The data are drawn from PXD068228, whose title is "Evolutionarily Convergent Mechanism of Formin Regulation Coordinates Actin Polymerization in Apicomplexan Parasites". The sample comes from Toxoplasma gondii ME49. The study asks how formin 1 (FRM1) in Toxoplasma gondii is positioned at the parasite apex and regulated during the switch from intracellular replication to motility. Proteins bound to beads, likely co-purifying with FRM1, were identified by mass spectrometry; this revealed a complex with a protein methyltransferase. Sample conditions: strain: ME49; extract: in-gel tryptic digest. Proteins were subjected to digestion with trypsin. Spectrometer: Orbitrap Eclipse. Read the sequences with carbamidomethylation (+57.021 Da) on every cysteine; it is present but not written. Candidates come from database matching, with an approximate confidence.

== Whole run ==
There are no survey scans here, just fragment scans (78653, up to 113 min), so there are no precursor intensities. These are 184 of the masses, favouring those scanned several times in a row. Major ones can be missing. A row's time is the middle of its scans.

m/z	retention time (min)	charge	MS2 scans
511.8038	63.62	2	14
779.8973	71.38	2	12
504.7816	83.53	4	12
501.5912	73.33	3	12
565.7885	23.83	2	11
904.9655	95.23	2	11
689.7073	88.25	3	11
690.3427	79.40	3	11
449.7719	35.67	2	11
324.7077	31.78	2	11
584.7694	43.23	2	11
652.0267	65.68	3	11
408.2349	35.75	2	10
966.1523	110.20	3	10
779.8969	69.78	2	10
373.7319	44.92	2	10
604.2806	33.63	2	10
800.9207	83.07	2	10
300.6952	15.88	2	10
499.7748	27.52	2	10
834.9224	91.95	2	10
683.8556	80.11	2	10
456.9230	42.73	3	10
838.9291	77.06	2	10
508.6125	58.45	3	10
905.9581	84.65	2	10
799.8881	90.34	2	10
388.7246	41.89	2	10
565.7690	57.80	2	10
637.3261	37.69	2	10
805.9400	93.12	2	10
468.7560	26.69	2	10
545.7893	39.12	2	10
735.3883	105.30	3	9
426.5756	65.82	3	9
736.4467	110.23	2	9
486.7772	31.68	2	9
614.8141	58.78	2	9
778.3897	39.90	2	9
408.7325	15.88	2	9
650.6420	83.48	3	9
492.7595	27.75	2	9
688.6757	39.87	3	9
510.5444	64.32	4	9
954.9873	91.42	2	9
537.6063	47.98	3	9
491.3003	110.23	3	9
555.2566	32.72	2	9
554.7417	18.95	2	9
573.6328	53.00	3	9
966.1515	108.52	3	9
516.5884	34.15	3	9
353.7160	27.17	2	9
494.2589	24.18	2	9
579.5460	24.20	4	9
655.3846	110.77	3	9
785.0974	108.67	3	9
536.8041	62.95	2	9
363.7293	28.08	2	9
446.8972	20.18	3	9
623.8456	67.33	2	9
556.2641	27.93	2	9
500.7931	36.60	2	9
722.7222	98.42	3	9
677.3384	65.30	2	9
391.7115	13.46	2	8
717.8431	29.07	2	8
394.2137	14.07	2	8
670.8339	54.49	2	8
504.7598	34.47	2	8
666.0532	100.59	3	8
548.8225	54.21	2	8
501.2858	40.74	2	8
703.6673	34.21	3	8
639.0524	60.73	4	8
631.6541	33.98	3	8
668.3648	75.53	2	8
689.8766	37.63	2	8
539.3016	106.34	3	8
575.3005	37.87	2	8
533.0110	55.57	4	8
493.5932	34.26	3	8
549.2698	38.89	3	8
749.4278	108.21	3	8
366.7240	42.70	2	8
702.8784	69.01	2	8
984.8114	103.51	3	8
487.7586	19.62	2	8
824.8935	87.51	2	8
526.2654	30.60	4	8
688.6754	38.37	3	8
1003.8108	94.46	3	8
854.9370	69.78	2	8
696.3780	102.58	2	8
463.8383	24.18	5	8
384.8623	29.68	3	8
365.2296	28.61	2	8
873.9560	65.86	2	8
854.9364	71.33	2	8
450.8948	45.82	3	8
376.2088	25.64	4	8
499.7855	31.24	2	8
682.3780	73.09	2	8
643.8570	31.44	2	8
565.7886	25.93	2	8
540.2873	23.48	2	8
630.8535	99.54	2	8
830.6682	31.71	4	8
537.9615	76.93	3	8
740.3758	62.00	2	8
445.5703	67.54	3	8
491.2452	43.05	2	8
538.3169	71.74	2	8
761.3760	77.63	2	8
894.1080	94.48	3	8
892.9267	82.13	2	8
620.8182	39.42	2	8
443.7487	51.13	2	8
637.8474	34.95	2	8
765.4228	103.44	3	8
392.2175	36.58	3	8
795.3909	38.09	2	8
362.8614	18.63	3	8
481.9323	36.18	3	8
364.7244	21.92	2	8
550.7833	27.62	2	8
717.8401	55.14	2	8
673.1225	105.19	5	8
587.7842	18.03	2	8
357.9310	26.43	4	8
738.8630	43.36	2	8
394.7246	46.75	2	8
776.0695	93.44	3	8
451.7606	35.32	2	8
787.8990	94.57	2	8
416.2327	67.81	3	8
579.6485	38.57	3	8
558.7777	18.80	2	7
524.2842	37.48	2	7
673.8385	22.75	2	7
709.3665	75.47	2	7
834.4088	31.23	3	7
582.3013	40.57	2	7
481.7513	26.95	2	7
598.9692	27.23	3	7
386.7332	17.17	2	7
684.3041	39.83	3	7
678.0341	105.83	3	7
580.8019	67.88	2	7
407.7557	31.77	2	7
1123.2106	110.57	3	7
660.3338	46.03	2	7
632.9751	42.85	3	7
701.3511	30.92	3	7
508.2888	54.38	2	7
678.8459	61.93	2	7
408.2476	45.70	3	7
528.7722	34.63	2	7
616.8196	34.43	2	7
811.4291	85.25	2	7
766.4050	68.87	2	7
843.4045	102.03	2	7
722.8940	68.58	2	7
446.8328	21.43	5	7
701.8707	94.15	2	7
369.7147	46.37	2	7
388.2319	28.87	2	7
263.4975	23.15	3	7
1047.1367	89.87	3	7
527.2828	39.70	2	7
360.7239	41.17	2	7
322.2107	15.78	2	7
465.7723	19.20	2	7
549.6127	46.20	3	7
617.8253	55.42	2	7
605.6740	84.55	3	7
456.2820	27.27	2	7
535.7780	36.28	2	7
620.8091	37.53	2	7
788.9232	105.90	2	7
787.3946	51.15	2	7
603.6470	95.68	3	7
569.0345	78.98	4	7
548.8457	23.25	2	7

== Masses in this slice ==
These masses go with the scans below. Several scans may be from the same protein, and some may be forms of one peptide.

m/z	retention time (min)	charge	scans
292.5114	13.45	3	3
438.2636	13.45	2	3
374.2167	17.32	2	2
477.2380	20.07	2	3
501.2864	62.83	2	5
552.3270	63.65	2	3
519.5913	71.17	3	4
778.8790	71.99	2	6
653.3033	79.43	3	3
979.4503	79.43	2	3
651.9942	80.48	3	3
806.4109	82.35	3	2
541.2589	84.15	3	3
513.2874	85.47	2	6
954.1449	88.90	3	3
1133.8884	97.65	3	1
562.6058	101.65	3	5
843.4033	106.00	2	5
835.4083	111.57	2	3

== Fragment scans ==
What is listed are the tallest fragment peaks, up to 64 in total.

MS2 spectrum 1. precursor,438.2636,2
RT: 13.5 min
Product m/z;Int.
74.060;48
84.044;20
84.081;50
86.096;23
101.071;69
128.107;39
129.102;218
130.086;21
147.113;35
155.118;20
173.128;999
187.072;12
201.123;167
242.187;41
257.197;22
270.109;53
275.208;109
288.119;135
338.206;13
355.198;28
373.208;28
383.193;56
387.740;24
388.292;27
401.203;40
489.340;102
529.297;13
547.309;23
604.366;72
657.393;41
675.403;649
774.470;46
Assignments: 147.113 -> y1 | 275.208 -> y2 | 388.292 -> y3 | 489.340 -> y4 | 604.366 -> y5 | 675.403 -> y6 | 338.206 -> y6^2+ | 774.470 -> y7 | 387.740 -> y7^2+ | 201.123 -> b2 | 129.102 -> y1-18 | 130.086 -> y1-17 | 257.197 -> y2-18 | 657.393 -> y6-18 | 74.060 -> a1 | 173.128 -> a2 | 187.072 -> int AD | 242.187 -> int LK | 270.109 -> int ADT-18 | 288.119 -> int ADT | 401.203 -> int ADTL | 84.081 -> imm K-17 | 86.096 -> imm L/I
Proposed peptide: TVADTLKK (high)
Protein: acid phosphatase (GAP50, A0A125YT84)

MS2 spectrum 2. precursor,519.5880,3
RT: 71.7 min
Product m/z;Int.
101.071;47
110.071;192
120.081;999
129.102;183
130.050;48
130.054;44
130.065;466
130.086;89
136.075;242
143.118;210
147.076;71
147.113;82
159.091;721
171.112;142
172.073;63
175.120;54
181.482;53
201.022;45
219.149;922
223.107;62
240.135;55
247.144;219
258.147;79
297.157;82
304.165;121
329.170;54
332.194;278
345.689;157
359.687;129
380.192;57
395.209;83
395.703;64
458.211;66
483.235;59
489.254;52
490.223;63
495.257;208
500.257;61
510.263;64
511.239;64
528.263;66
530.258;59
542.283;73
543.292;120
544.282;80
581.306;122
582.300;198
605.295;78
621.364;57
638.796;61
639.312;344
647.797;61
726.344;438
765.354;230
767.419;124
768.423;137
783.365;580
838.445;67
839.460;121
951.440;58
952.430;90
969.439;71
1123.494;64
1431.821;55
Assignments: 147.113 -> y1 | 332.194 -> y3 | 495.257 -> y4 | 639.312 -> y6 | 726.344 -> y7 | 783.365 -> y8 | 969.439 -> y9 | 247.144 -> b2 | 304.165 -> b3 | 129.102 -> y1-18 | 130.086 -> y1-17 | 258.147 -> y2-17 | 765.354 -> y8-18 | 951.440 -> y9-18 | 219.149 -> a2 | 143.118 -> int GL-28 | 171.112 -> int GL | 172.073 -> int GN | 101.071 -> imm Q | 120.081 -> imm F | 136.075 -> imm Y | 159.091 -> imm W
Proposed peptide: FVGLGNWGSGSYGQK (high)
Protein: acid phosphatase (GAP50, A0A125YT84)

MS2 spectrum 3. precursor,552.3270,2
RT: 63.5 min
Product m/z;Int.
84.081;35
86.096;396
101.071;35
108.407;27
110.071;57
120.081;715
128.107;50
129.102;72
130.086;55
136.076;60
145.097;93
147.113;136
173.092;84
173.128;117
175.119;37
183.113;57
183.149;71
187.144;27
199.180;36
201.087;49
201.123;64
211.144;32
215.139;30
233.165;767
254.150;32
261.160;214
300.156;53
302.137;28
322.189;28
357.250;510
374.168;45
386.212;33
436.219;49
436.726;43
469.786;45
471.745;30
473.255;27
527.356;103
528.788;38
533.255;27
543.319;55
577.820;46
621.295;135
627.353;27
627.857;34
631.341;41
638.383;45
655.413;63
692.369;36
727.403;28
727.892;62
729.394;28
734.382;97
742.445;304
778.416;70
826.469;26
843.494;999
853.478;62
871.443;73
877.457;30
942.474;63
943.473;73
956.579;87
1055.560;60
Assignments: 147.113 -> y1 | 357.250 -> y3 | 527.356 -> y5 | 655.413 -> y6 | 742.445 -> y7 | 843.494 -> y8 | 956.579 -> y9 | 261.160 -> b2 | 129.102 -> y1-18 | 130.086 -> y1-17 | 638.383 -> y6-17 | 826.469 -> y8-17 | 469.786 -> y9-18^2+ | 729.394 -> b7-18 | 233.165 -> a2 | 543.319 -> prec-18^2+ | 183.149 -> int LP-28 | 187.144 -> int LT-28 | 211.144 -> int LP | 215.139 -> int LT | 374.168 -> int TSQG | 84.081 -> imm K-17 | 86.096 -> imm L/I | 101.071 -> imm Q | 120.081 -> imm F
Proposed peptide: FLTSQGLPIK (high)
Protein: EF-hand domain-containing protein (TGME49_230350, A0A125YWX8)

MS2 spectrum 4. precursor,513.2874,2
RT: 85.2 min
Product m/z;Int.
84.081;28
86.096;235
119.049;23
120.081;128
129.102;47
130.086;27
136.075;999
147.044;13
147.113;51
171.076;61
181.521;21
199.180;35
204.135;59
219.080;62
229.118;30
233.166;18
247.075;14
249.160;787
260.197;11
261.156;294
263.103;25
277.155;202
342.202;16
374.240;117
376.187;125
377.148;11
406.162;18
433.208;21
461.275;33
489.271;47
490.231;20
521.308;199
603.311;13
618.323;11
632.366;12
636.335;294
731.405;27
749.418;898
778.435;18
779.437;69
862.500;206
Assignments: 147.113 -> y1 | 204.135 -> y2 | 261.156 -> y3 | 374.240 -> y4 | 521.308 -> y5 | 636.335 -> y6 | 749.418 -> y7 | 862.500 -> y8 | 277.155 -> b2 | 129.102 -> y1-18 | 130.086 -> y1-17 | 618.323 -> y6-18 | 731.405 -> y7-18 | 249.160 -> a2 | 229.118 -> int LD | 263.103 -> int DF | 342.202 -> int LLD | 376.187 -> int LDF | 433.208 -> int DFIG | 489.271 -> int LLDF | 84.081 -> imm K-17 | 86.096 -> imm L/I | 120.081 -> imm F | 136.075 -> imm Y
Proposed peptide: YLLDFIGGK (high)
Protein: EF-hand domain-containing protein (TGME49_230350, A0A125YWX8)

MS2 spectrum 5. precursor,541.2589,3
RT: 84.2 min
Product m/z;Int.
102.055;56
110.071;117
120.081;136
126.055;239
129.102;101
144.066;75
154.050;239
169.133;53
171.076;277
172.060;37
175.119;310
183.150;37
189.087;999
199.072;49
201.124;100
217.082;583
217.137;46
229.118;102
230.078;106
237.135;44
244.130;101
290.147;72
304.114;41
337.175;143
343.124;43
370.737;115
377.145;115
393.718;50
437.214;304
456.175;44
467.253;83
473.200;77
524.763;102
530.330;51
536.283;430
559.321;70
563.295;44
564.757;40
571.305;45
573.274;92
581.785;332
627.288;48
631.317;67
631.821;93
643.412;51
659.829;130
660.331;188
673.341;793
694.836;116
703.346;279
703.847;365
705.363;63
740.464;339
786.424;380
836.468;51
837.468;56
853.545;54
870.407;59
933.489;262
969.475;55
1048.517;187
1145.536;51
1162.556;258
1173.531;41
Assignments: 175.119 -> y1 | 290.147 -> y2 | 437.214 -> y3 | 536.283 -> y4 | 673.341 -> y5 | 337.175 -> y5^2+ | 786.424 -> y6 | 393.718 -> y6^2+ | 933.489 -> y7 | 467.253 -> y7^2+ | 1048.517 -> y8 | 524.763 -> y8^2+ | 1162.556 -> y9 | 581.785 -> y9^2+ | 631.317 -> y10^2+ | 659.829 -> y11^2+ | 703.346 -> y12^2+ | 217.082 -> b2 | 304.114 -> b3 | 1145.536 -> y9-17 | 573.274 -> y9-17^2+ | 694.836 -> y12-17^2+ | 199.072 -> b2-18 | 343.124 -> b4-18 | 189.087 -> a2 | 230.078 -> int ND | 237.135 -> int HV | 244.130 -> int SGV | 377.145 -> int NDF | 102.055 -> imm E | 110.071 -> imm H | 120.081 -> imm F | 631.821 -> y10^2+ isotope | 660.331 -> y11^2+ isotope | 703.847 -> y12^2+ isotope
Proposed peptide: SESGVNDFLHVFDR (high)
Protein: EF-hand domain-containing protein (TGME49_230350, A0A125YWX8)

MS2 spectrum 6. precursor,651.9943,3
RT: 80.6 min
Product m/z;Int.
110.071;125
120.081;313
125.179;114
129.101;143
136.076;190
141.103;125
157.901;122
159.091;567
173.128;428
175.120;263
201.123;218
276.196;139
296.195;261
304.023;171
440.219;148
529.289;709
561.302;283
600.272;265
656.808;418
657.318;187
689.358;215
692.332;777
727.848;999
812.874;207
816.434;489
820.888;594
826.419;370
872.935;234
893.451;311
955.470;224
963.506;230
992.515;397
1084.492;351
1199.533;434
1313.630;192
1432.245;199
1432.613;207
Assignments: 175.120 -> y1 | 561.302 -> y5 | 689.358 -> y6 | 826.419 -> y7 | 955.470 -> y8 | 1084.492 -> y9 | 1199.533 -> y10 | 600.272 -> y10^2+ | 656.808 -> y11^2+ | 692.332 -> y12^2+ | 727.848 -> y13^2+ | 820.888 -> y14^2+ | 201.123 -> b2 | 296.195 -> b3-18 | 173.128 -> a2 | 110.071 -> imm H | 159.091 -> imm W
Proposed peptide: LSLWAALDEEHQGEISR (high)
Protein: EF-hand domain-containing protein (TGME49_230350, A0A125YWX8)
Apparently also in the isolation window: LPPREDGAGVFSSLPAWR (3+, m/z 652.34): 529.289 -> y4 | 816.434 -> y7 | 893.451 -> b9 | 963.506 -> y8 | 992.515 -> b10

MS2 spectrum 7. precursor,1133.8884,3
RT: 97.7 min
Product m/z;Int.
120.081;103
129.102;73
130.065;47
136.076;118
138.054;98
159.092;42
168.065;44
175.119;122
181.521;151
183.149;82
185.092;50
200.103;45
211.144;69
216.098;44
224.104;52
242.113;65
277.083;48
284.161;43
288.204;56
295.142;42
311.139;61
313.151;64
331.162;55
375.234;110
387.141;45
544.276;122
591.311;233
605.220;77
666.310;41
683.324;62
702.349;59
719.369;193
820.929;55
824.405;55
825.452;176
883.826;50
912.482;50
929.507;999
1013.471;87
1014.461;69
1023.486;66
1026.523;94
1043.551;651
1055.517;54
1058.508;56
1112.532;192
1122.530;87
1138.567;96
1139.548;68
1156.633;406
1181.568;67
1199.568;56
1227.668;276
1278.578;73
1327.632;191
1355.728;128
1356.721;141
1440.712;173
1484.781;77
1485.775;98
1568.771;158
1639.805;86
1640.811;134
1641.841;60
Assignments: 175.119 -> y1 | 288.204 -> y2 | 375.234 -> y3 | 591.311 -> y5 | 719.369 -> y6 | 929.507 -> y8 | 1043.551 -> y9 | 1156.633 -> y10 | 1227.668 -> y11 | 1355.728 -> y12 | 1484.781 -> y13 | 331.162 -> b4 | 1013.471 -> b10 | 1112.532 -> b11 | 1199.568 -> b12 | 1327.632 -> b13 | 1440.712 -> b14 | 1568.771 -> b15 | 1639.805 -> b16 | 702.349 -> y6-17 | 912.482 -> y8-17 | 1026.523 -> y9-17 | 242.113 -> b3-18 | 313.151 -> b4-18 | 1181.568 -> b12-18 | 1014.461 -> b19-17^2+ | 183.149 -> int PI-28 | 185.092 -> int SP | 200.103 -> int QA | 211.144 -> int PI | 216.098 -> int SQ | 277.083 -> int M[+15.9949]E | 284.161 -> int VSP | 120.081 -> imm F | 1356.721 -> y12 isotope | 1485.775 -> y13 isotope | 1640.811 -> b16 isotope
Proposed peptide: GTTAVSPDHFVSQLQAM[+15.9949]EEQALNPIQSESLR (high)
Protein: EF-hand domain-containing protein (TGME49_230350, A0A125YWX8)

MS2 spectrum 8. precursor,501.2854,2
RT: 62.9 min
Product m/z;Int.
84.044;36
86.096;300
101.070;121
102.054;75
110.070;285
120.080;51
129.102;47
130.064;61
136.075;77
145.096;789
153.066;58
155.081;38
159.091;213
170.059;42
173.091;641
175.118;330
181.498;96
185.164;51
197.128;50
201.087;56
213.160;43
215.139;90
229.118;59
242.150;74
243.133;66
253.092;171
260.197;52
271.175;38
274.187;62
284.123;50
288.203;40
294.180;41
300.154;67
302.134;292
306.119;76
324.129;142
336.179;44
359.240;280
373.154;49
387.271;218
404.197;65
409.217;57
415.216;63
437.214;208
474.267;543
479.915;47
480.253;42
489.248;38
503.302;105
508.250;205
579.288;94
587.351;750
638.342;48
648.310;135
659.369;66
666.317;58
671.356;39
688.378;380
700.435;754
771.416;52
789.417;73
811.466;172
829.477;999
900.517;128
Assignments: 175.118 -> y1 | 288.203 -> y2 | 359.240 -> y3 | 474.267 -> y4 | 587.351 -> y5 | 294.180 -> y5^2+ | 700.435 -> y6 | 829.477 -> y7 | 900.517 -> y8 | 173.091 -> b2 | 302.134 -> b3 | 415.216 -> b4 | 271.175 -> y2-17 | 811.466 -> y7-18 | 155.081 -> b2-18 | 284.123 -> b3-18 | 145.096 -> a2 | 201.087 -> int AE | 215.139 -> int EL-28 | 229.118 -> int ID | 243.133 -> int EL | 300.154 -> int IDA | 84.044 -> imm E-18 | 86.096 -> imm L/I | 102.054 -> imm E
Proposed peptide: TAELIDALR (high)
Protein: EF-hand domain-containing protein (TGME49_230350, A0A125YWX8)
Apparently also in the isolation window: HDAIAASM[+15.9949]WDLVR (3+, m/z 500.91): 253.092 -> b2 | 274.187 -> y2 | 324.129 -> b3 | 387.271 -> y3 | 437.214 -> b4 | 508.250 -> b5 | 579.288 -> b6 | 666.317 -> b7 | 688.378 -> y5

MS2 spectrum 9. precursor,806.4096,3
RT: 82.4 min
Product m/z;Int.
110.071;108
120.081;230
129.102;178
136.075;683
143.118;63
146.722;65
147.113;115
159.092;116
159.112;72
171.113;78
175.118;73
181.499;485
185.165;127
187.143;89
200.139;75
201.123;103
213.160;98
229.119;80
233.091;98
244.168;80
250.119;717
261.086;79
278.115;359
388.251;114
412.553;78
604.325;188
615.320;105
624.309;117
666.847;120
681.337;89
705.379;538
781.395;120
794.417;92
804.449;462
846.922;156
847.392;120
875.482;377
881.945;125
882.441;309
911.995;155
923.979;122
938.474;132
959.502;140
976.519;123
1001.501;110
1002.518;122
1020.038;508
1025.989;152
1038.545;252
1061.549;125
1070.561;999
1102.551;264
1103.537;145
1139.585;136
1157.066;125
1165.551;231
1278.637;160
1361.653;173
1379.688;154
Assignments: 147.113 -> y1 | 388.251 -> y3 | 604.325 -> y5 | 705.379 -> y6 | 804.449 -> y7 | 875.482 -> y8 | 1038.545 -> y9 | 1139.585 -> y10 | 911.995 -> y16^2+ | 976.519 -> y17^2+ | 1020.038 -> y18^2+ | 1070.561 -> y19^2+ | 278.115 -> b2 | 1165.551 -> b10 | 1278.637 -> b11 | 1379.688 -> b12 | 129.102 -> y1-18 | 1061.549 -> y19-18^2+ | 261.086 -> b2-17 | 1361.653 -> b12-18 | 681.337 -> b12-18^2+ | 250.119 -> a2 | 143.118 -> int AV-28 | 171.113 -> int AV | 201.123 -> int VT | 136.075 -> imm Y
Proposed peptide: NYTSEALRTELTYAVTSEQIK (high)
Protein: acid phosphatase (GAP50, A0A125YT84)

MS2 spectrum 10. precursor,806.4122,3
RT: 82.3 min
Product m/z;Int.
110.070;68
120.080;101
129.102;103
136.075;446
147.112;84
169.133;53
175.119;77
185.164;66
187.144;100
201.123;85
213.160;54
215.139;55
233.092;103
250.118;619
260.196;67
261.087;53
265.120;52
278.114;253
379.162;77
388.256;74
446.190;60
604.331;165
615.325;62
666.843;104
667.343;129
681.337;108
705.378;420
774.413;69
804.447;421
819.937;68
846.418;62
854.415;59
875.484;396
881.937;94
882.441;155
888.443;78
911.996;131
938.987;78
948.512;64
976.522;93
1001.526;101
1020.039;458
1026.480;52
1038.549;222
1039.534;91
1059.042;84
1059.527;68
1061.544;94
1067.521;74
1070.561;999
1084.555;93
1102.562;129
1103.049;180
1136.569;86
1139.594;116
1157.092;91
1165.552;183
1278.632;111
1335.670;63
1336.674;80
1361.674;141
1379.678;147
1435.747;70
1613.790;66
The same precursor as scan 9 and at about the same time. The peaks in common include scan 9's y7, y8, y9, y10, y16^2+, y17^2+, y18^2+ and y19^2+.
Assignments: 147.112 -> y1 | 260.196 -> y2 | 388.256 -> y3 | 604.331 -> y5 | 705.378 -> y6 | 804.447 -> y7 | 875.484 -> y8 | 1038.549 -> y9 | 1139.594 -> y10 | 819.937 -> y14^2+ | 911.996 -> y16^2+ | 976.522 -> y17^2+ | 1020.039 -> y18^2+ | 1070.561 -> y19^2+ | 278.114 -> b2 | 379.162 -> b3 | 1165.552 -> b10 | 1278.632 -> b11 | 1379.678 -> b12 | 1613.790 -> b14 | 129.102 -> y1-18 | 261.087 -> b2-17 | 1361.674 -> b12-18 | 681.337 -> b12-18^2+ | 250.118 -> a2 | 187.144 -> int LT-28 | 201.123 -> int VT | 215.139 -> int LT | 265.120 -> int YT | 446.190 -> int TSEQ | 136.075 -> imm Y
Proposed peptide: NYTSEALRTELTYAVTSEQIK (high)
Protein: acid phosphatase (GAP50, A0A125YT84)

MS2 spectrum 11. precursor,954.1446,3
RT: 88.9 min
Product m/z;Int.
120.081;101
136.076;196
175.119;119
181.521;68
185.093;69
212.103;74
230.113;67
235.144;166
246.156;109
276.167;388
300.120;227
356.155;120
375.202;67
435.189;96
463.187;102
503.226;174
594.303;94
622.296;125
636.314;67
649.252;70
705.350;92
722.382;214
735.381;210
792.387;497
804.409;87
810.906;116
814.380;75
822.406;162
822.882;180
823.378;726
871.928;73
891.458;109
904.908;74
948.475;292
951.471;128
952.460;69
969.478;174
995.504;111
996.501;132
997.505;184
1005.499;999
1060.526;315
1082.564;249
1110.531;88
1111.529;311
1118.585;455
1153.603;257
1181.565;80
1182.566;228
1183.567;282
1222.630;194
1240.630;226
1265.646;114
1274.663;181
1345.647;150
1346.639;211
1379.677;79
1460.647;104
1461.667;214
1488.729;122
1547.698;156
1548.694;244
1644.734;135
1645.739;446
Assignments: 175.119 -> y1 | 276.167 -> y2 | 705.350 -> y6 | 792.387 -> y7 | 891.458 -> y8 | 948.475 -> y9 | 1005.499 -> y10 | 1118.585 -> y11 | 1265.646 -> y12 | 1379.677 -> y13 | 810.906 -> y16^2+ | 1345.647 -> y26^2+ | 622.296 -> b6 | 735.381 -> b7 | 822.406 -> b8 | 969.478 -> b9 | 1082.564 -> b10 | 1153.603 -> b11 | 1240.630 -> b12 | 871.928 -> b17^2+ | 804.409 -> b8-18 | 951.471 -> b9-18 | 952.460 -> b9-17 | 1222.630 -> b12-18 | 594.303 -> a6 | 185.093 -> int SP | 356.155 -> int PGSN | 375.202 -> int NFL | 503.226 -> int PGSNF | 120.081 -> imm F
Proposed peptide: VAANEHISFIASPGSNFLGGVSSLNDTR (high)
Protein: acid phosphatase (GAP50, A0A125YT84)

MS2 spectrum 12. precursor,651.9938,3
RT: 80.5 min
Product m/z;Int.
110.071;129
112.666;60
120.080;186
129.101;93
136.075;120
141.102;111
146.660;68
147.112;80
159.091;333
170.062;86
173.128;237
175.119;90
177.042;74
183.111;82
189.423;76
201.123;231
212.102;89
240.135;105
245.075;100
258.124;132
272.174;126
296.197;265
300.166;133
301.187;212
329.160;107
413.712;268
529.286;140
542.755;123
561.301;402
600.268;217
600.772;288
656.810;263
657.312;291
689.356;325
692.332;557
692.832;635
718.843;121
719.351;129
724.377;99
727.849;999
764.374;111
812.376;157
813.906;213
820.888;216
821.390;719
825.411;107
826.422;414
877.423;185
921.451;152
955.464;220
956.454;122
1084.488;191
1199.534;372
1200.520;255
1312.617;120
The same precursor as scan 6 and at about the same time. Shared peaks include scan 6's y8, y9, y10, y10^2+, y11^2+, y12^2+, y13^2+ and y14^2+.
Assignments: 175.119 -> y1 | 561.301 -> y5 | 689.356 -> y6 | 826.422 -> y7 | 413.712 -> y7^2+ | 955.464 -> y8 | 1084.488 -> y9 | 542.755 -> y9^2+ | 1199.534 -> y10 | 600.268 -> y10^2+ | 1312.617 -> y11 | 656.810 -> y11^2+ | 692.332 -> y12^2+ | 727.849 -> y13^2+ | 820.888 -> y14^2+ | 877.423 -> y15^2+ | 201.123 -> b2 | 718.843 -> y13-18^2+ | 812.376 -> y14-17^2+ | 183.111 -> b2-18 | 296.197 -> b3-18 | 173.128 -> a2 | 245.075 -> int DE | 258.124 -> int WA | 329.160 -> int WAA | 110.071 -> imm H | 159.091 -> imm W | 600.772 -> y10^2+ isotope | 657.312 -> y11^2+ isotope | 692.832 -> y12^2+ isotope | 719.351 -> y13-18^2+ isotope
Proposed peptide: LSLWAALDEEHQGEISR (high)
Protein: EF-hand domain-containing protein (TGME49_230350, A0A125YWX8)

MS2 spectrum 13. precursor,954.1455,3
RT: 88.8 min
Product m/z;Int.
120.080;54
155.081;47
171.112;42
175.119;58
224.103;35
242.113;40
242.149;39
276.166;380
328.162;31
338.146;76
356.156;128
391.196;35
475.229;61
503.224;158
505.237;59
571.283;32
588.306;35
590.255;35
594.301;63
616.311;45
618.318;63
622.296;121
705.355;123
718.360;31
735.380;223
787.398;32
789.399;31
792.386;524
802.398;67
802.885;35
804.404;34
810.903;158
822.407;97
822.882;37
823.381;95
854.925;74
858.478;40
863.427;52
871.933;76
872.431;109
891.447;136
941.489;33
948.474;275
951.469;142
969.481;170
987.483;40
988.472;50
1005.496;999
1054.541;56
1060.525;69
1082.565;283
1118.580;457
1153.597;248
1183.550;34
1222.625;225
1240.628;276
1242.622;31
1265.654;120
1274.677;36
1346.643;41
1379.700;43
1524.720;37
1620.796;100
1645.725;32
Same precursor as scan 11 and at about the same time. Recurring here: that scan's y7, y8, y9, y10, y11, y12, y13 and y16^2+.
Assignments: 175.119 -> y1 | 276.166 -> y2 | 391.196 -> y3 | 505.237 -> y4 | 618.318 -> y5 | 705.355 -> y6 | 792.386 -> y7 | 891.447 -> y8 | 948.474 -> y9 | 1005.496 -> y10 | 1118.580 -> y11 | 1265.654 -> y12 | 1379.700 -> y13 | 1620.796 -> y16 | 810.903 -> y16^2+ | 171.112 -> b2 | 242.149 -> b3 | 622.296 -> b6 | 735.380 -> b7 | 822.407 -> b8 | 969.481 -> b9 | 1082.565 -> b10 | 1153.597 -> b11 | 1240.628 -> b12 | 871.933 -> b17^2+ | 987.483 -> y10-18 | 988.472 -> y10-17 | 802.398 -> y16-17^2+ | 1054.541 -> y21-18^2+ | 718.360 -> b7-17 | 804.404 -> b8-18 | 951.469 -> b9-18 | 1222.625 -> b12-18 | 789.399 -> b16-18^2+ | 863.427 -> b17-17^2+ | 594.301 -> a6 | 941.489 -> a9 | 155.081 -> int PG | 224.103 -> int SPG-18 | 242.113 -> int SPG | 356.156 -> int PGSN | 503.224 -> int PGSNF | 616.311 -> int PGSNFL | 120.080 -> imm F | 872.431 -> b17^2+ isotope
Proposed peptide: VAANEHISFIASPGSNFLGGVSSLNDTR (high)
Protein: acid phosphatase (GAP50, A0A125YT84)

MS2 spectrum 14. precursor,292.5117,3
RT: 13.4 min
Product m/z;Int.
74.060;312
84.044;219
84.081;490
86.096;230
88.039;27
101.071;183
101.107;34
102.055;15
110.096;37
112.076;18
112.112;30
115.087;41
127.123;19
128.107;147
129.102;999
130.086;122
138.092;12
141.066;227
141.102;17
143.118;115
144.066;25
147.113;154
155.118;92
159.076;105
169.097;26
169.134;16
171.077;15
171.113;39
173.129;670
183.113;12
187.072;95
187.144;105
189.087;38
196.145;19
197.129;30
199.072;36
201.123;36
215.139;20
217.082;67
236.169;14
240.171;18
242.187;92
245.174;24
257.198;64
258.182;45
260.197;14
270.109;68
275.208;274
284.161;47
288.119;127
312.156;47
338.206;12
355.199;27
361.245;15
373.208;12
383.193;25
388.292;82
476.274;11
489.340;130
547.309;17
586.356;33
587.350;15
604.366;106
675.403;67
The same neutral mass as scan 1, at another charge and at about the same time. The peaks in common include scan 1's b2, y1, y2, y3, y4, y5, y6 and y6^2+.
Assignments: 147.113 -> y1 | 74.060 -> y1^2+ | 275.208 -> y2 | 388.292 -> y3 | 489.340 -> y4 | 245.174 -> y4^2+ | 604.366 -> y5 | 675.403 -> y6 | 338.206 -> y6^2+ | 201.123 -> b2 | 129.102 -> y1-18 | 130.086 -> y1-17 | 257.198 -> y2-18 | 258.182 -> y2-17 | 236.169 -> y4-18^2+ | 586.356 -> y5-18 | 183.113 -> b2-18 | 173.129 -> a2 | 270.109 -> int ADT-18 | 288.119 -> int ADT | 84.081 -> imm K-17 | 86.096 -> imm L/I | 88.039 -> imm D | 101.107 -> imm K
Proposed peptide: TVADTLKK (high)
Protein: acid phosphatase (GAP50, A0A125YT84)

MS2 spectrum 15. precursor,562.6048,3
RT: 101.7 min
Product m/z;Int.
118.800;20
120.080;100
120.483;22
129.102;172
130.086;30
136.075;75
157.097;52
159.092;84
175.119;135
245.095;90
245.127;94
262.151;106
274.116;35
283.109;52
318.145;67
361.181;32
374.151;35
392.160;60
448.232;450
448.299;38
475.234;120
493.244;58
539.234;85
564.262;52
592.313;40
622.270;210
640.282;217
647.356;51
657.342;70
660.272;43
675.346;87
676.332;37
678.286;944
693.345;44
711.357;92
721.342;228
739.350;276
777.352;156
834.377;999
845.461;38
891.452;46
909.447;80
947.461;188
Assignments: 175.119 -> y1 | 262.151 -> y2 | 448.232 -> y3 | 678.286 -> y5 | 777.352 -> y6 | 834.377 -> y7 | 947.461 -> y8 | 245.095 -> b2 | 539.234 -> b4 | 640.282 -> b5 | 739.350 -> b6 | 245.127 -> y2-17 | 660.272 -> y5-18 | 374.151 -> b3-18 | 475.234 -> b4-64 | 622.270 -> b5-18 | 721.342 -> b6-18 | 845.461 -> b8-64 | 891.452 -> b8-18 | 711.357 -> a6 | 129.102 -> int GV-28 | 157.097 -> int GV | 493.244 -> int PFFT | 592.313 -> int PFFTV | 120.080 -> imm F | 159.092 -> imm W
Proposed peptide: M[+15.9949]PFFTVLGVDDWSR (high)
Protein: acid phosphatase (GAP50, A0A125YT84)

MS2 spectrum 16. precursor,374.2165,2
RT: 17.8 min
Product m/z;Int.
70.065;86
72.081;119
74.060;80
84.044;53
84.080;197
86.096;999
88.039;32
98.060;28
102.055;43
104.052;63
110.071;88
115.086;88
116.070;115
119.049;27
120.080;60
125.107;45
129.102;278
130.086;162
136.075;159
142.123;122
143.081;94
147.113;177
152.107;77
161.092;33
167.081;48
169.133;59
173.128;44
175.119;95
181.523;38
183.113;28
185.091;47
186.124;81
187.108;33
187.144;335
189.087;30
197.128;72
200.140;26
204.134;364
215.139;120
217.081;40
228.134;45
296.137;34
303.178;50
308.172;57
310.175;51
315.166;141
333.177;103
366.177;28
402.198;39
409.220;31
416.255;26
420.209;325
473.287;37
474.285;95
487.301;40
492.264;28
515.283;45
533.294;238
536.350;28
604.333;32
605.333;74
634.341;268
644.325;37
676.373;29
Assignments: 147.113 -> y1 | 204.134 -> y2 | 333.177 -> y3 | 420.209 -> y4 | 533.294 -> y5 | 634.341 -> y6 | 215.139 -> b2 | 129.102 -> y1-18 | 130.086 -> y1-17 | 186.124 -> y2-18 | 187.108 -> y2-17 | 315.166 -> y3-18 | 402.198 -> y4-18 | 515.283 -> y5-18 | 197.128 -> b2-18 | 187.144 -> a2 | 189.087 -> int SE-28 | 217.081 -> int SE | 74.060 -> imm T | 84.044 -> imm E-18 | 84.080 -> imm K-17 | 86.096 -> imm L/I | 102.055 -> imm E
Proposed peptide: LTLSEGK (high)
Protein: EF-hand domain-containing protein (TGME49_230350, A0A125YWX8)

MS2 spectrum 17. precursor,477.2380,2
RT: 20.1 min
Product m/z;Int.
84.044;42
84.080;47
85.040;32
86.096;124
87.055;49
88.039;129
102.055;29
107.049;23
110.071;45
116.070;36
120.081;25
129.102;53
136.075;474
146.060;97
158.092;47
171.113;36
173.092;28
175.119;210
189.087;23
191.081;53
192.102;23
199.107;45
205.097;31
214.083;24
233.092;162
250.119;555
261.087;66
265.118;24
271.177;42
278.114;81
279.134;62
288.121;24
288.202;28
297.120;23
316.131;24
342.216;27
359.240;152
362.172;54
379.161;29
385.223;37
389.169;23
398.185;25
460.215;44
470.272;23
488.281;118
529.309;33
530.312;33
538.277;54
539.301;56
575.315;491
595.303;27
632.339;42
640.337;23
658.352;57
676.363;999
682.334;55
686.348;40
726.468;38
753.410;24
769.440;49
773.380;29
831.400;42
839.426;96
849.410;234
Assignments: 175.119 -> y1 | 288.202 -> y2 | 359.240 -> y3 | 488.281 -> y4 | 575.315 -> y5 | 676.363 -> y6 | 839.426 -> y7 | 278.114 -> b2 | 379.161 -> b3 | 158.092 -> y1-17 | 271.177 -> y2-17 | 342.216 -> y3-17 | 470.272 -> y4-18 | 658.352 -> y6-18 | 261.087 -> b2-17 | 87.055 -> a1 | 250.119 -> a2 | 189.087 -> int TS | 265.118 -> int YT | 288.121 -> int SEA | 389.169 -> int TSEA | 84.044 -> imm E-18 | 86.096 -> imm L/I | 102.055 -> imm E | 136.075 -> imm Y
Proposed peptide: NYTSEALR (high)
Protein: acid phosphatase (GAP50, A0A125YT84)

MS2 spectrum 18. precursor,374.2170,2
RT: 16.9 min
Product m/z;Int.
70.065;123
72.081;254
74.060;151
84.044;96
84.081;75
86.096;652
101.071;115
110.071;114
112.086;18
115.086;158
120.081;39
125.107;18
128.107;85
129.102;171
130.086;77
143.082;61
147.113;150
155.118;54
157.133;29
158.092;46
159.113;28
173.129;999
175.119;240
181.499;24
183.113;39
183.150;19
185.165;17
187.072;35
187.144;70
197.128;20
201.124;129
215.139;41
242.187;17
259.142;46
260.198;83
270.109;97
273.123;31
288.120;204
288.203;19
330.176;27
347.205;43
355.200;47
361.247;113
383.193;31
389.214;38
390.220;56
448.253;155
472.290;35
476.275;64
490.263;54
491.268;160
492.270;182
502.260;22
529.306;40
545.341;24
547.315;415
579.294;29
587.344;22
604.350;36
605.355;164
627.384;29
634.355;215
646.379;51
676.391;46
Relative to scan 1, this peptide measures about 128.09 Da lighter. The peaks in common include scan 1's b2 and y1. Moved by the same mass: scan 1's y3 to 260.198 (y2 here), y4 to 361.247 (y3 here), y5 to 476.275 (y4 here), y6 to 547.315 (y5 here), y7 to 646.379 (y6 here).
Assignments: 147.113 -> y1 | 260.198 -> y2 | 361.247 -> y3 | 476.275 -> y4 | 547.315 -> y5 | 646.379 -> y6 | 201.124 -> b2 | 129.102 -> y1-18 | 130.086 -> y1-17 | 242.187 -> y2-18 | 529.306 -> y5-18 | 183.113 -> b2-18 | 74.060 -> a1 | 173.129 -> a2 | 187.072 -> int AD | 187.144 -> int TL-28 | 197.128 -> int TL-18 | 215.139 -> int TL | 270.109 -> int ADT-18 | 288.120 -> int ADT | 72.081 -> imm V | 84.081 -> imm K-17 | 86.096 -> imm L/I
Proposed peptide: TVADTLK (high)
Protein: acid phosphatase (GAP50, A0A125YT84)

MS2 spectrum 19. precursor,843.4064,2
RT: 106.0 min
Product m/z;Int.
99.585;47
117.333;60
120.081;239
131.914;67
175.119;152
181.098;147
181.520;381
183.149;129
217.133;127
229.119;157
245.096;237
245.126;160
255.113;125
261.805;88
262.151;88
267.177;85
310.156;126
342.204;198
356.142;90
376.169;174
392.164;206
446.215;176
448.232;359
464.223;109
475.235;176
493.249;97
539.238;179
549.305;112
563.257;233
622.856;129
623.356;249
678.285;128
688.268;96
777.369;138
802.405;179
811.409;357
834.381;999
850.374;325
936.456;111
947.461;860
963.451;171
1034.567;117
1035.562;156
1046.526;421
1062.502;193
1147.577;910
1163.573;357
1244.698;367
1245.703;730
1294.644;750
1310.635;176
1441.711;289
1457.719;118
The same neutral mass as scan 15, in a different charge state, but 4 min later. Recurring here: that scan's b2, b4, y1, y2, y3, y5, y7 and y8.
Assignments: 175.119 -> y1 | 262.151 -> y2 | 448.232 -> y3 | 563.257 -> y4 | 678.285 -> y5 | 834.381 -> y7 | 947.461 -> y8 | 1046.526 -> y9 | 1147.577 -> y10 | 1294.644 -> y11 | 1441.711 -> y12 | 245.096 -> b2 | 392.164 -> b3 | 539.238 -> b4 | 245.126 -> y2-17 | 181.098 -> b2-64 | 475.235 -> b4-64 | 811.409 -> prec-64^2+ | 120.081 -> imm F
Proposed peptide: M[+15.9949]PFFTVLGVDDWSR (high)
Protein: acid phosphatase (GAP50, A0A125YT84)

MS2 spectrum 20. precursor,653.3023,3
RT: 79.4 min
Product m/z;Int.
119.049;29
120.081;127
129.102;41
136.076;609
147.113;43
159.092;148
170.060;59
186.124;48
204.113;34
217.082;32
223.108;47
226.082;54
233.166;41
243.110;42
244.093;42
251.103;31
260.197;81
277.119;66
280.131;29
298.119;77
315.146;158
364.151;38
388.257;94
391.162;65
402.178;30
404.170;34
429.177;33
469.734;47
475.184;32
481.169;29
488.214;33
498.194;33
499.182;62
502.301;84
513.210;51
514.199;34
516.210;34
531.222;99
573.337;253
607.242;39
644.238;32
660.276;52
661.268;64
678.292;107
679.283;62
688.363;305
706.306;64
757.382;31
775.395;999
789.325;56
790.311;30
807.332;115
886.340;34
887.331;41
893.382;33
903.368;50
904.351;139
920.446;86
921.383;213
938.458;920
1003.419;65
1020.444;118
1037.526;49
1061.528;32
Assignments: 147.113 -> y1 | 260.197 -> y2 | 388.257 -> y4 | 502.301 -> y5 | 573.337 -> y6 | 688.363 -> y7 | 775.395 -> y8 | 938.458 -> y9 | 469.734 -> y9^2+ | 1037.526 -> y10 | 315.146 -> b2 | 402.178 -> b3 | 531.222 -> b4 | 678.292 -> b5 | 807.332 -> b6 | 921.383 -> b7 | 1020.444 -> b8 | 129.102 -> y1-18 | 757.382 -> y8-18 | 920.446 -> y9-18 | 298.119 -> b2-17 | 513.210 -> b4-18 | 514.199 -> b4-17 | 660.276 -> b5-18 | 661.268 -> b5-17 | 789.325 -> b6-18 | 790.311 -> b6-17 | 903.368 -> b7-18 | 904.351 -> b7-17 | 1003.419 -> b8-17 | 893.382 -> a7 | 217.082 -> int SE | 223.108 -> int YS-28 | 226.082 -> int EN-18 | 243.110 -> int ANG | 244.093 -> int EN | 251.103 -> int YS | 277.119 -> int EF | 364.151 -> int SEF | 391.162 -> int FEN | 120.081 -> imm F | 136.076 -> imm Y | 159.092 -> imm W
Proposed peptide: WQSEFENVYSDANGALK (high)
Protein: acid phosphatase (GAP50, A0A125YT84)

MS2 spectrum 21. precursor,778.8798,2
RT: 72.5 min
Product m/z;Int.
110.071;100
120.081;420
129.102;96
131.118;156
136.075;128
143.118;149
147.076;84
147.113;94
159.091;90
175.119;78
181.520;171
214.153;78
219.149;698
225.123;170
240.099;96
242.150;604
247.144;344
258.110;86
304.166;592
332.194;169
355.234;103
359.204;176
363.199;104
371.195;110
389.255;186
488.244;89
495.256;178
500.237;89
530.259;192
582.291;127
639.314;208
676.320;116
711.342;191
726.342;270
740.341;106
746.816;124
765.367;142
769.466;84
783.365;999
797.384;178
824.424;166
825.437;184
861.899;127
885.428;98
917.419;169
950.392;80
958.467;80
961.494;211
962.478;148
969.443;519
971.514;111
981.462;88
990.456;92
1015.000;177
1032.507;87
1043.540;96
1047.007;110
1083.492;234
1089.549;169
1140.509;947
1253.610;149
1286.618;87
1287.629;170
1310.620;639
The same neutral mass as scan 2, in a different charge state. Recurring here: that scan's b3, y1, y3, y4, y6, y7, y8 and y9.
Assignments: 147.113 -> y1 | 332.194 -> y3 | 495.256 -> y4 | 582.291 -> y5 | 639.314 -> y6 | 726.342 -> y7 | 783.365 -> y8 | 969.443 -> y9 | 1083.492 -> y10 | 1140.509 -> y11 | 1253.610 -> y12 | 1310.620 -> y13 | 247.144 -> b2 | 304.166 -> b3 | 129.102 -> y1-18 | 219.149 -> a2 | 120.081 -> imm F | 136.075 -> imm Y | 159.091 -> imm W
Proposed peptide: FVGLGNWGSGSYGQK (high)
Protein: acid phosphatase (GAP50, A0A125YT84)

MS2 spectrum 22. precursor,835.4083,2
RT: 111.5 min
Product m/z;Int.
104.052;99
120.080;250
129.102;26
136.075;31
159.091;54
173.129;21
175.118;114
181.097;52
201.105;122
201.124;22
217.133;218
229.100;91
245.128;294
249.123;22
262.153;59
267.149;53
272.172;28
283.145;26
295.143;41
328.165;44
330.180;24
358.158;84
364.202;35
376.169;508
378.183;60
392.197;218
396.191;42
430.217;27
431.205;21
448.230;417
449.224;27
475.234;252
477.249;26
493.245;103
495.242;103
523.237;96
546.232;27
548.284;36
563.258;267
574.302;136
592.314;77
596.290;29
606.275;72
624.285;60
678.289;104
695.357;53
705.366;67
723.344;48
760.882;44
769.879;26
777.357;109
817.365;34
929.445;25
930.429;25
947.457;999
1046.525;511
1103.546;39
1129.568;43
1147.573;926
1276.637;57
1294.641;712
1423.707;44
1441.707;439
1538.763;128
Compared with scan 15, this peptide measures about 15.99 Da lighter. Recurring here: scan 15's y1, y2, y3, y5, y6 and y8. Shifted by that mass: scan 15's b2 to 229.100, b4 to 523.237, b5 to 624.285.
Assignments: 175.118 -> y1 | 262.153 -> y2 | 448.230 -> y3 | 563.258 -> y4 | 678.289 -> y5 | 777.357 -> y6 | 947.457 -> y8 | 1046.525 -> y9 | 1147.573 -> y10 | 1294.641 -> y11 | 1441.707 -> y12 | 1538.763 -> y13 | 769.879 -> y13^2+ | 229.100 -> b2 | 376.169 -> b3 | 523.237 -> b4 | 624.285 -> b5 | 430.217 -> y3-18 | 431.205 -> y3-17 | 546.232 -> y4-17 | 929.445 -> y8-18 | 930.429 -> y8-17 | 1129.568 -> y10-18 | 1276.637 -> y11-18 | 1423.707 -> y12-18 | 760.882 -> y13-18^2+ | 358.158 -> b3-18 | 606.275 -> b5-18 | 201.105 -> a2 | 495.242 -> a4 | 596.290 -> a5 | 173.129 -> int TV-28 | 201.124 -> int TV | 217.133 -> int PF-28 | 245.128 -> int PF | 249.123 -> int FT | 267.149 -> int FF-28 | 295.143 -> int FF | 378.183 -> int FFT-18 | 392.197 -> int PFF | 396.191 -> int FFT | 493.245 -> int PFFT | 592.314 -> int PFFTV | 104.052 -> imm M | 120.080 -> imm F | 159.091 -> imm W
Proposed peptide: MPFFTVLGVDDWSR (high)
Protein: acid phosphatase (GAP50, A0A125YT84)

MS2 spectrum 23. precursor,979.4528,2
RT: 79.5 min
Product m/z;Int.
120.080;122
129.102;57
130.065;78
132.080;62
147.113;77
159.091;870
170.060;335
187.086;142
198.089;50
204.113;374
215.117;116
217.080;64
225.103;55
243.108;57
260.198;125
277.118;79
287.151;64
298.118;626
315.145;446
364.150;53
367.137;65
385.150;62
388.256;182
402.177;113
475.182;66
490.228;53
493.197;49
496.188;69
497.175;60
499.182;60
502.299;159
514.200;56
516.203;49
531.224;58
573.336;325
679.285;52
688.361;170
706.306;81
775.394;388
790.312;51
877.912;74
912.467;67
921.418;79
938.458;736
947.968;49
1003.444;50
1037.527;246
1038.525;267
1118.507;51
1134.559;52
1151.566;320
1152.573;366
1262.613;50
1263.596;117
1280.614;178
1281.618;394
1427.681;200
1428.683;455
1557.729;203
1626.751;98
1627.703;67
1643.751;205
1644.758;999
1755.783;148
Same neutral mass as scan 20, in a different charge state and at about the same time. Recurring here: scan 20's y2, y4, y5, y6, y7, y8, y9 and y10.
Assignments: 147.113 -> y1 | 260.198 -> y2 | 388.256 -> y4 | 502.299 -> y5 | 573.336 -> y6 | 688.361 -> y7 | 775.394 -> y8 | 938.458 -> y9 | 1037.527 -> y10 | 1151.566 -> y11 | 1280.614 -> y12 | 1427.681 -> y13 | 1643.751 -> y15 | 315.145 -> b2 | 402.177 -> b3 | 531.224 -> b4 | 129.102 -> y1-18 | 1262.613 -> y12-18 | 1263.596 -> y12-17 | 298.118 -> b2-17 | 385.150 -> b3-17 | 790.312 -> b6-17 | 287.151 -> a2 | 217.080 -> int SE | 243.108 -> int ANG | 277.118 -> int EF | 364.150 -> int SEF | 490.228 -> int FENV | 493.197 -> int SEFE | 120.080 -> imm F | 159.091 -> imm W | 1038.525 -> y10 isotope | 1152.573 -> y11 isotope
Proposed peptide: WQSEFENVYSDANGALK (high)
Protein: acid phosphatase (GAP50, A0A125YT84)

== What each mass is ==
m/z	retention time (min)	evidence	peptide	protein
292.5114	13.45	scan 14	TVADTLKK	GAP50
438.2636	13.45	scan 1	TVADTLKK	GAP50
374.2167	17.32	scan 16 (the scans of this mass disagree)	LTLSEGK	EF-hand domain-containing protein (A0A125YWX8)
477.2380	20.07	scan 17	NYTSEALR	GAP50
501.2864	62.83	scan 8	TAELIDALR	EF-hand domain-containing protein (A0A125YWX8)
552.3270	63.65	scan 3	FLTSQGLPIK	EF-hand domain-containing protein (A0A125YWX8)
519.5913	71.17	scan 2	FVGLGNWGSGSYGQK	GAP50
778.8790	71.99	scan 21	FVGLGNWGSGSYGQK	GAP50
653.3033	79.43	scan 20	WQSEFENVYSDANGALK	GAP50
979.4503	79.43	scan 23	WQSEFENVYSDANGALK	GAP50
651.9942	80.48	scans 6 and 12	LSLWAALDEEHQGEISR	EF-hand domain-containing protein (A0A125YWX8)
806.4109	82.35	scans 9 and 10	NYTSEALRTELTYAVTSEQIK	GAP50
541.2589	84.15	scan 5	SESGVNDFLHVFDR	EF-hand domain-containing protein (A0A125YWX8)
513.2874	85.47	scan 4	YLLDFIGGK	EF-hand domain-containing protein (A0A125YWX8)
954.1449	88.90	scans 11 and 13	VAANEHISFIASPGSNFLGGVSSLNDTR	GAP50
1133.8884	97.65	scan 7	GTTAVSPDHFVSQLQAM[+15.9949]EEQALNPIQSESLR	EF-hand domain-containing protein (A0A125YWX8)
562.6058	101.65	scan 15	M[+15.9949]PFFTVLGVDDWSR	GAP50
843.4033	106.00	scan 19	M[+15.9949]PFFTVLGVDDWSR	GAP50
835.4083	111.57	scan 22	MPFFTVLGVDDWSR	GAP50

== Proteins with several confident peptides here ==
- Scans 1, 2, 9, 10, 11, 13, 14, 15, 17, 18, 19, 20, 21, 22 and 23: 8 peptides of acid phosphatase (GAP50, A0A125YT84). These scans cover residues 54-156 of its 431 residues.
- Scans 3, 4, 5, 6, 7, 8, 12 and 16: 7 peptides of EF-hand domain-containing protein (TGME49_230350, A0A125YWX8). These scans cover residues 1045-1053, 1088-1104, 1110-1133, 1196-1202, 1205-1213 and 1215-1245 of its 1254 residues.